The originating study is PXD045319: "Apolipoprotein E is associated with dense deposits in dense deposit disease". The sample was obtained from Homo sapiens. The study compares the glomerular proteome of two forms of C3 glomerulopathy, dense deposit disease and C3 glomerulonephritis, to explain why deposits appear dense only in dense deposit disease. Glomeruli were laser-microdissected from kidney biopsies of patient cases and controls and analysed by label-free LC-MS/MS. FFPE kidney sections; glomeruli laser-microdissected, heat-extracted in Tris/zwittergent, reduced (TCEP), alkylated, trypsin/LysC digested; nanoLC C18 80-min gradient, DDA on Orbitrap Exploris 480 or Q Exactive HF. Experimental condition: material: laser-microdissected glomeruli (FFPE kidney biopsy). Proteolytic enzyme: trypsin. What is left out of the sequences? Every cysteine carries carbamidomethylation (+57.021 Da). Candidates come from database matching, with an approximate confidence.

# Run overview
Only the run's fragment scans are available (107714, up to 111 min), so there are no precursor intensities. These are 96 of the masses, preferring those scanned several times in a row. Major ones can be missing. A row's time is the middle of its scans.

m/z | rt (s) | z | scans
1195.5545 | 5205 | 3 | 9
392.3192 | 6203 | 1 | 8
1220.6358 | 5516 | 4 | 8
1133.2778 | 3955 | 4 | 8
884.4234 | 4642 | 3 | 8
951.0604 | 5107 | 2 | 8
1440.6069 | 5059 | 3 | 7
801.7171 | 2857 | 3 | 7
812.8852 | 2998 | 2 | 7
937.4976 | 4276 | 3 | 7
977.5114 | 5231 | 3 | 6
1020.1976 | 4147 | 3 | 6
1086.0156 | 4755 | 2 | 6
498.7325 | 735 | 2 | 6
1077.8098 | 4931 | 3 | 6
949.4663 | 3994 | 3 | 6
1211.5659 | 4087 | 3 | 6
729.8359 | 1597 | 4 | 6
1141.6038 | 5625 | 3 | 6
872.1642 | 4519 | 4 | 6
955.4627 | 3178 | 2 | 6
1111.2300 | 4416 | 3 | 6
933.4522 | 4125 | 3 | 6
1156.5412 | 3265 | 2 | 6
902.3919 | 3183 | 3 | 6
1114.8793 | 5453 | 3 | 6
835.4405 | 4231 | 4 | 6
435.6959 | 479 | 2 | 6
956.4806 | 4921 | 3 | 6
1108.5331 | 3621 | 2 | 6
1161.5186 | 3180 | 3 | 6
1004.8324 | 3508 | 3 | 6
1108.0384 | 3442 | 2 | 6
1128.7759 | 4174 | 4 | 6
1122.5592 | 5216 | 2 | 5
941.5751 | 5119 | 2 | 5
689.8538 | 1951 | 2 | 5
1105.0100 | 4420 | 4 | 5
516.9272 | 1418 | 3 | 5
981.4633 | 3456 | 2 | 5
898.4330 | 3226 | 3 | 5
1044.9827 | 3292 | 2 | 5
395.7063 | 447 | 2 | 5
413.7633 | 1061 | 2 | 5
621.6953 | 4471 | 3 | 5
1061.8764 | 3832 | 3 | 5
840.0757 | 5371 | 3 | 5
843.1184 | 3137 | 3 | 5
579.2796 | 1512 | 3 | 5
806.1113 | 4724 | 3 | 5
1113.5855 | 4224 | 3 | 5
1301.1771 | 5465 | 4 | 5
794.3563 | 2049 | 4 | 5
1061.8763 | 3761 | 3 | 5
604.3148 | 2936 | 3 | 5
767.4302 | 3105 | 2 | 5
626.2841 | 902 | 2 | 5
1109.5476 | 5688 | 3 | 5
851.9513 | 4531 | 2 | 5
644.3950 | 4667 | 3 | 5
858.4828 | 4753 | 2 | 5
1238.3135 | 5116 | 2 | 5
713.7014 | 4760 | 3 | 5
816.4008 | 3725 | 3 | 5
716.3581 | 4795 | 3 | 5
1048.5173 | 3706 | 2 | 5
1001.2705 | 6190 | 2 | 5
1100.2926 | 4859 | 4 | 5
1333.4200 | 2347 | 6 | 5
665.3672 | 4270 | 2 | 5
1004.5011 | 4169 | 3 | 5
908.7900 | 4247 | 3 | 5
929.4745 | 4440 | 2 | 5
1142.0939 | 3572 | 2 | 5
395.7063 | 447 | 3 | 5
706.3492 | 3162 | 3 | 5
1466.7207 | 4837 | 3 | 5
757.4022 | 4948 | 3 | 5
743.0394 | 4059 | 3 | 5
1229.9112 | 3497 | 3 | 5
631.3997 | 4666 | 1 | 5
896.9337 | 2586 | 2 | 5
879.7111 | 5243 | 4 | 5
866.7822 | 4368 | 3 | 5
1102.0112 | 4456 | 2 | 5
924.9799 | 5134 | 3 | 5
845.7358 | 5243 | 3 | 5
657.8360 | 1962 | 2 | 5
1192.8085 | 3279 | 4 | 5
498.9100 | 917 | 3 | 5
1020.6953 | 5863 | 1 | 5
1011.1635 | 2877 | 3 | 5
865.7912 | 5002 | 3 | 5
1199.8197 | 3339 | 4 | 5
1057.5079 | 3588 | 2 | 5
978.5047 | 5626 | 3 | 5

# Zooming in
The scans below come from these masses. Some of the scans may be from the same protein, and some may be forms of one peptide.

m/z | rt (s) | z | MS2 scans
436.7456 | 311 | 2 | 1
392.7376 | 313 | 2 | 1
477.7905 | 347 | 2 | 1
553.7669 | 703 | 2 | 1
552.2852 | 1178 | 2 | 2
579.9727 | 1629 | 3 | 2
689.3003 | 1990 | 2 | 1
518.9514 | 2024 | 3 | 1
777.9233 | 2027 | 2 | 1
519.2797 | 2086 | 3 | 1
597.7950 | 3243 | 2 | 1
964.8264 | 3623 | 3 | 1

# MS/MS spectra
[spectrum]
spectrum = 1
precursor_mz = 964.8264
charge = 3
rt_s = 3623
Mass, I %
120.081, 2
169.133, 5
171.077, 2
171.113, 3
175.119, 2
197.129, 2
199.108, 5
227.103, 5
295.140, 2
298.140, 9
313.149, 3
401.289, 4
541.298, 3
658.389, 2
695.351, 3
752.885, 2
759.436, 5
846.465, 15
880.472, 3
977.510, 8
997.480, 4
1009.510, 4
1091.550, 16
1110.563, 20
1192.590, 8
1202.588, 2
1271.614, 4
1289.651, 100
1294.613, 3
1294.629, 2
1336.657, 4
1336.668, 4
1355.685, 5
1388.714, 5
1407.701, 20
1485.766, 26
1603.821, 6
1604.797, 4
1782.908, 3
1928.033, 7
Interpretation: IPSKDPLEETPEAPVPTNMSTAADLLR (99%)
Protein: Tensin-2 (TNS2, Q63HR2)
Assigned peaks: y1 +R at 175.119, y3 +LL at 401.289, y6 +AAD at 658.389, y7 +T at 759.436, y8 +S at 846.465, y9 +M at 977.510, y10 +N at 1091.550, y11 +T at 1192.590, y12 +P at 1289.651, y13 +V at 1388.714, y14 +P at 1485.766, y17 +PEA at 1782.908, b5 at 541.298, b8 +PLE at 880.472, b9 +E at 1009.510, b10 +T at 1110.563, b12 +PE at 1336.668, b13 +A at 1407.701, b14++ +P at 752.885, b15 +V at 1603.821, b13-H2O++ at 695.351, b25-NH3++ at 1294.629, int PV-CO at 169.133, int TP-CO at 171.113, int PV at 197.129, int TP at 199.108, int PE at 227.103, int PTN-H2O at 295.140, int PEA at 298.140, int PTN at 313.149

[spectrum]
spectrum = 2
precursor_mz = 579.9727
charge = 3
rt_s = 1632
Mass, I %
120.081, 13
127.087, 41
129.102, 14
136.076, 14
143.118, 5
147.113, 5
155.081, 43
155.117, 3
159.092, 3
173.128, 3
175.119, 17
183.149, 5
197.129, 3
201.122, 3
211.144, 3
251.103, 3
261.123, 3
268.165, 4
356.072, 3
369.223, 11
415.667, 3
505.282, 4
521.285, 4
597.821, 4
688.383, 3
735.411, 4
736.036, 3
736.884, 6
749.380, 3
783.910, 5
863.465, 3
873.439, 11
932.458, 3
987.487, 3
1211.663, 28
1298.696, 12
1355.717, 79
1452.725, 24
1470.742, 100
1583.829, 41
Interpretation: GPLDGSPYAQVQRPPR (90%)
Protein: Tensin-2 (TNS2, Q63HR2)
Assigned peaks: y1 +R at 175.119, y3 +PP at 369.223, y10 at 1211.663, y11 +S at 1298.696, y12 +G at 1355.717, y13 +D at 1470.742, y14 +L at 1583.829, b2 +GP at 155.081, b3 +L at 268.165, y10-NH3++ at 597.821, y13-H2O at 1452.725, y14-NH3++ at 783.910, a2 at 127.087, int PL-CO at 183.149, int PL at 211.144, int PY at 261.123, imm Y at 136.076

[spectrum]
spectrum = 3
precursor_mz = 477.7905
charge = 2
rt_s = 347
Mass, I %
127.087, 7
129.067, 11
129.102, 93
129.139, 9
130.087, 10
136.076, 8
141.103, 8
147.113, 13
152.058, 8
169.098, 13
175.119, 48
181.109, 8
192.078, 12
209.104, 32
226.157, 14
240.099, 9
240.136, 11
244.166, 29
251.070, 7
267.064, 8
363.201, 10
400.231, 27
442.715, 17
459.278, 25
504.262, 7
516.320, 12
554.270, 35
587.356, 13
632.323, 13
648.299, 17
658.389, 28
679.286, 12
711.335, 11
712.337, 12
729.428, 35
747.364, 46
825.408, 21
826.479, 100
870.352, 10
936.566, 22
Interpretation: KPAAAAGAK(ac)K (85%)
Protein: Histone H1.4 (H1-4, P10412)
Assigned peaks: y1 +K at 147.113, y5 at 516.320, y6 +A at 587.356, y7 +A at 658.389, y8 +A at 729.428, y9 +P at 826.479, b2 +KP at 226.157, y1-H2O at 129.102, y1-NH3 at 130.087, int PAA at 240.136

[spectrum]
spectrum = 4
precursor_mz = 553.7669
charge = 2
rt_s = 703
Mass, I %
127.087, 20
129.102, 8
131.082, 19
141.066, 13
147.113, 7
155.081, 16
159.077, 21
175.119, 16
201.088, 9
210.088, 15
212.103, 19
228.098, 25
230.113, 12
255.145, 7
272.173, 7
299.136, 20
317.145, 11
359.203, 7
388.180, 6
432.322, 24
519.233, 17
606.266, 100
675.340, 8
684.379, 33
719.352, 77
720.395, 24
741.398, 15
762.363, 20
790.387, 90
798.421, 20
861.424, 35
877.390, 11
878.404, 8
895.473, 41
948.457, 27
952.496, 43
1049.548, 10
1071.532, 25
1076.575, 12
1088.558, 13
Interpretation: ASSAALSCSPR (99%)
Protein: Tensin-2 (TNS2, Q63HR2)
Assigned peaks: y1 +R at 175.119, y2 +P at 272.173, y3 +S at 359.203, y4 +C at 519.233, y5 +S at 606.266, y6 +L at 719.352, y7 +A at 790.387, y8 +A at 861.424, y9 +S at 948.457, b2 +AS at 159.077, b4 +SA at 317.145, b5 +A at 388.180, y2-NH3 at 255.145, b2-H2O at 141.066, b3-H2O at 228.098, b4-H2O at 299.136, a2 at 131.082, int SAA-H2O at 212.103, int SAA at 230.113

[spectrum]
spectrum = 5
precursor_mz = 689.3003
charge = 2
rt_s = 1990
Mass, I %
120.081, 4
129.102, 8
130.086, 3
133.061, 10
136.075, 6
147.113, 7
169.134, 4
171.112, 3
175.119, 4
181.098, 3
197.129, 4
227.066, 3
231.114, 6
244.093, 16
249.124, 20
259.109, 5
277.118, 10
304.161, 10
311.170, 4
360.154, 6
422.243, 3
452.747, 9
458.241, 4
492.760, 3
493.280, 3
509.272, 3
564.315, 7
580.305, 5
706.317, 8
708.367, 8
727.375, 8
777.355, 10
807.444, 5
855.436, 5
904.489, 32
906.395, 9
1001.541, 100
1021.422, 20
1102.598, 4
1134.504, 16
Interpretation: DQLDEAWTDER (99%)
Protein: Tensin-2 (TNS2, Q63HR2)
Assigned peaks: y1 +R at 175.119, y2 +E at 304.161, y5 +WTD at 706.317, y6 +A at 777.355, y7 +E at 906.395, y8 +D at 1021.422, y9 +L at 1134.504, b2 +DQ at 244.093, b2-NH3 at 227.066
Further peaks fit a co-eluting peptide: EFTPPVQAAYQK, charge 2, m/z 689.85; its peaks: y1 at 147.113, b2 at 277.118, y4 at 509.272, y5 at 580.305, y6 at 708.367, y8 at 904.489, y9 at 1001.541

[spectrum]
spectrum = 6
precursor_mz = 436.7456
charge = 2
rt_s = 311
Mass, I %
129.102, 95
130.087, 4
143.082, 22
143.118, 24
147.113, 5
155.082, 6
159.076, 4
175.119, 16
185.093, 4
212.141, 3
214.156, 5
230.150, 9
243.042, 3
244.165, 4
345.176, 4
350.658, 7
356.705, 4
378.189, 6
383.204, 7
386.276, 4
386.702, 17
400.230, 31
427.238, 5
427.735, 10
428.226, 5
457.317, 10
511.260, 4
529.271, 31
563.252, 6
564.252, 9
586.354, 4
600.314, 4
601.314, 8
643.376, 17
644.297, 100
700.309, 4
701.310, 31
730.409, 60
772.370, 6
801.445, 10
Interpretation: AASGEAK(me)PK (90%)
Protein: Histone H1.4 (H1-4, P10412) (or a close relative)
Assigned peaks: y1 +K at 147.113, y2 +P at 244.165, y3 +K(me) at 386.276, y4 +A at 457.317, y5 +E at 586.354, y6 +G at 643.376, y7 +S at 730.409, y8 +A at 801.445, b2 +AA at 143.082, y1-H2O at 129.102, y1-NH3 at 130.087, y7-H2O++ at 356.705, precursor-H2O++ at 427.735

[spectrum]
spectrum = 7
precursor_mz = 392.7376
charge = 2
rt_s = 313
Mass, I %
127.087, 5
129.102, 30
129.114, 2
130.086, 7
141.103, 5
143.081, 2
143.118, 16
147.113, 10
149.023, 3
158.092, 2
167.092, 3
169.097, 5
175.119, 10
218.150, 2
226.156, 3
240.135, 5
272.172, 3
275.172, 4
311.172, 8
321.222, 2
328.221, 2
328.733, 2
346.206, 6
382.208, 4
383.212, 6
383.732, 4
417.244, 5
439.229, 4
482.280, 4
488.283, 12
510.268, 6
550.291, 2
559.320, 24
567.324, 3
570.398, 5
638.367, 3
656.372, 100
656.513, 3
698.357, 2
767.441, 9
Compared with scan 3, the neutral mass is about 170.11 Da lighter. Shared peaks include that scan's b2 and y1. Moved by the same mass: scan 3's y5 to 346.206 (y4 here), y6 to 417.244 (y5 here), y7 to 488.283 (y6 here), y8 to 559.320 (y7 here), y9 to 656.372 (y8 here).
Interpretation: KPAAAAGAK (99%)
Protein: Histone H1.4 (H1-4, P10412)
Assigned peaks: y1 +K at 147.113, y2 +A at 218.150, y3 +G at 275.172, y4 +A at 346.206, y5 +A at 417.244, y6 +A at 488.283, y7 +A at 559.320, y8 +P at 656.372, b2 +KP at 226.156, b7 at 567.324, b8 +A at 638.367, y1-H2O at 129.102, y1-NH3 at 130.086, b8-NH3++ at 311.172, precursor-H2O++ at 383.732, int PA-CO at 141.103, int AA at 143.081, int PA at 169.097, int PAA at 240.135, int PAAAA at 382.208, int PAAAAG at 439.229

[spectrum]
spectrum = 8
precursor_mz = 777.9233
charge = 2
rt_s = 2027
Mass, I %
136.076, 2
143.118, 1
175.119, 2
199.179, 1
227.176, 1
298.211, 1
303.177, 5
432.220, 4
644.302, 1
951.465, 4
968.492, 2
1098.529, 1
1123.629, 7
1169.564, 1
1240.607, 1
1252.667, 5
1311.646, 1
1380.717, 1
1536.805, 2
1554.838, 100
Interpretation: ILAAAFPARPDEQR (99%)
Protein: Tensin-2 (TNS2, Q63HR2)
Assigned peaks: y1 +R at 175.119, y2 +Q at 303.177, y3 +E at 432.220, y5 +PD at 644.302, y8 +PAR at 968.492, b2 +IL at 227.176, b3 +A at 298.211, b11 at 1123.629, b12 +E at 1252.667, b13 +Q at 1380.717, y8-NH3 at 951.465, y9-NH3 at 1098.529, y10-NH3 at 1169.564, y11-NH3 at 1240.607, y12-NH3 at 1311.646, a2 at 199.179, precursor at 1554.838

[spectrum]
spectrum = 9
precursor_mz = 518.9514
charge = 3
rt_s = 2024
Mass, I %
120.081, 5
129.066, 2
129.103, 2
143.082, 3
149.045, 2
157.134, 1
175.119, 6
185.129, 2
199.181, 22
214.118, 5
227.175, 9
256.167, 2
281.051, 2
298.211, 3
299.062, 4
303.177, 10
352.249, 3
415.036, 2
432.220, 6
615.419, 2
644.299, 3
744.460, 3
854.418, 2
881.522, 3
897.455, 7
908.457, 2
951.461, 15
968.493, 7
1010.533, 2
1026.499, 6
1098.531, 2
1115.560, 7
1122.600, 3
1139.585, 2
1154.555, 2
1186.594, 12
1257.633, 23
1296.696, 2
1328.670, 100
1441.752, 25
Same neutral mass as scan 8, in a different charge state and at about the same time. Recurring here: scan 8's b2, b3, y1, y2, y3, y5 and y8.
Interpretation: ILAAAFPARPDEQR (99%)
Protein: Tensin-2 (TNS2, Q63HR2)
Assigned peaks: y1 +R at 175.119, y2 +Q at 303.177, y3 +E at 432.220, y5 +PD at 644.299, y8 +PAR at 968.493, y9 +F at 1115.560, y10 +A at 1186.594, y11 +A at 1257.633, y12 +A at 1328.670, y13 +L at 1441.752, b2 +IL at 227.175, b3 +A at 298.211, y7-NH3 at 854.418, y8-NH3 at 951.461, y9-NH3 at 1098.531, a2 at 199.181, int AA at 143.082, int LA-CO at 157.134, int LA at 185.129, int AAA at 214.118, int LAA at 256.167, imm F at 120.081

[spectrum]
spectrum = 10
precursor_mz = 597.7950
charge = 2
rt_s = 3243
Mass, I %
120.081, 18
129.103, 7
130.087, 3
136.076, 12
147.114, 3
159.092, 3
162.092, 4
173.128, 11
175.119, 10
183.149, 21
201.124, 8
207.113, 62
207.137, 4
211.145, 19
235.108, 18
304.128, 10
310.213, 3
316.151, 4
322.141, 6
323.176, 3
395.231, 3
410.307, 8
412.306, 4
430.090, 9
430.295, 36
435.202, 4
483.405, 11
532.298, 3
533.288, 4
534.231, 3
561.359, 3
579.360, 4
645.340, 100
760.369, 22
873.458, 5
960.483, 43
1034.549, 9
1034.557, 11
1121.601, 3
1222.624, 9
Interpretation: SFSLDPLMER (99%)
Protein: Tensin-2 (TNS2, Q63HR2)
Assigned peaks: y1 +R at 175.119, y3 +ME at 435.202, y5 +PL at 645.340, y5++ at 323.176, y6 +D at 760.369, y7 +L at 873.458, y8 +S at 960.483, b2 +SF at 235.108, b3 +S at 322.141, b3-H2O at 304.128, a2 at 207.113, int SL-CO at 173.128, int PL-CO at 183.149, int SL at 201.124, int PL at 211.145, int SLD at 316.151, imm F at 120.081

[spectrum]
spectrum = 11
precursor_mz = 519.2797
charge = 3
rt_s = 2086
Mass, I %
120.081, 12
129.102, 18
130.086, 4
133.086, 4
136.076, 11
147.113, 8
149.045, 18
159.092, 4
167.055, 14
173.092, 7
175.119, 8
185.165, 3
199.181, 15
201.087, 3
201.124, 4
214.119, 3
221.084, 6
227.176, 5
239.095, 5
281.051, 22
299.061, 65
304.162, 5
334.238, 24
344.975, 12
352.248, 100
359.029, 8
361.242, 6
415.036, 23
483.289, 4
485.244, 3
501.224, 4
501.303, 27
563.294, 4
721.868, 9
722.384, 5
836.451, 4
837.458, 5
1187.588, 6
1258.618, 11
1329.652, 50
Against scan 9, this peptide measures about 0.98 Da heavier. Shared peaks include that scan's b2 and y1. Moved by the same mass: that scan's y2 to 304.162, y10 to 1187.588, y11 to 1258.618, y12 to 1329.652.
Interpretation: ILAAAFPARPDEQ(deam)R (98%)
Protein: Tensin-2 (TNS2, Q63HR2)
Assigned peaks: y1 +R at 175.119, y2 +Q(deam) at 304.162, y8++ at 485.244, y10 +AF at 1187.588, y11 +A at 1258.618, y12 +A at 1329.652, y13++ +L at 721.868, b2 +IL at 227.176, a2 at 199.181, int AAA at 214.119, imm F at 120.081

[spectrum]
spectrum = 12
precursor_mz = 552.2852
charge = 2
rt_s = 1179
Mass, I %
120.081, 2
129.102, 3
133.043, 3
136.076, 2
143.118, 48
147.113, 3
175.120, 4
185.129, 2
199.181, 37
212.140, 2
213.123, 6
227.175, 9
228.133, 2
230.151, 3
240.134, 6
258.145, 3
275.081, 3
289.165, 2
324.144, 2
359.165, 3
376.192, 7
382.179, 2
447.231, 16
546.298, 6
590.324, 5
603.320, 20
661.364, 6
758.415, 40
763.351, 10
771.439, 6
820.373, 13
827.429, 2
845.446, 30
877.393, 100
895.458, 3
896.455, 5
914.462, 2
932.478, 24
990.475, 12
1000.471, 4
Interpretation: LLGGCGVASGGR (99%)
Protein: Tensin-2 (TNS2, Q63HR2)
Assigned peaks: y1 +R at 175.120, y3 +GG at 289.165, y4 +S at 376.192, y5 +A at 447.231, y6 +V at 546.298, y7 +G at 603.320, y8 +C at 763.351, y8++ at 382.179, y9 +G at 820.373, y10 +G at 877.393, y11 +L at 990.475, b2 +LL at 227.175, y4-NH3 at 359.165, a2 at 199.181, int LGG at 228.133, int VAS-H2O at 240.134, int VAS at 258.145, int GGC at 275.081, imm C(cam) at 133.043

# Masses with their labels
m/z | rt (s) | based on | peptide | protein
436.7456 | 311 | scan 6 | AASGEAK(me)PK | H1-4 (or a close relative)
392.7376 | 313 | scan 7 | KPAAAAGAK | H1-4
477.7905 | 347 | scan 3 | KPAAAAGAK(ac)K | H1-4
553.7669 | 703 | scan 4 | ASSAALSCSPR | TNS2
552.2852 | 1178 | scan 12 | LLGGCGVASGGR | TNS2
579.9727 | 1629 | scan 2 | GPLDGSPYAQVQRPPR | TNS2
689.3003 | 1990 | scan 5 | DQLDEAWTDER | TNS2
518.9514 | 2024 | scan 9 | ILAAAFPARPDEQR | TNS2
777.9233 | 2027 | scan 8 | ILAAAFPARPDEQR | TNS2
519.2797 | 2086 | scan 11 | ILAAAFPARPDEQ(deam)R | TNS2
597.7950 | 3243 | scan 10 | SFSLDPLMER | TNS2
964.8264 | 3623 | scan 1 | IPSKDPLEETPEAPVPTNMSTAADLLR | TNS2

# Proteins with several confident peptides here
- Scans 1, 2, 4, 5, 8, 9, 10, 11 and 12: 7 peptides of Tensin-2 (TNS2, Q63HR2). These scans cover residues 118-127, 140-153, 401-411, 476-491, 544-555, 1245-1271 and 1298-1308 of its 1409 residues.
- Scans 3, 6 and 7: 3 peptides of Histone H1.4 (H1-4, P10412). These scans cover residues 111-119 and 160-169 of its 219 residues. 1 of the peptides could also come from a close relative.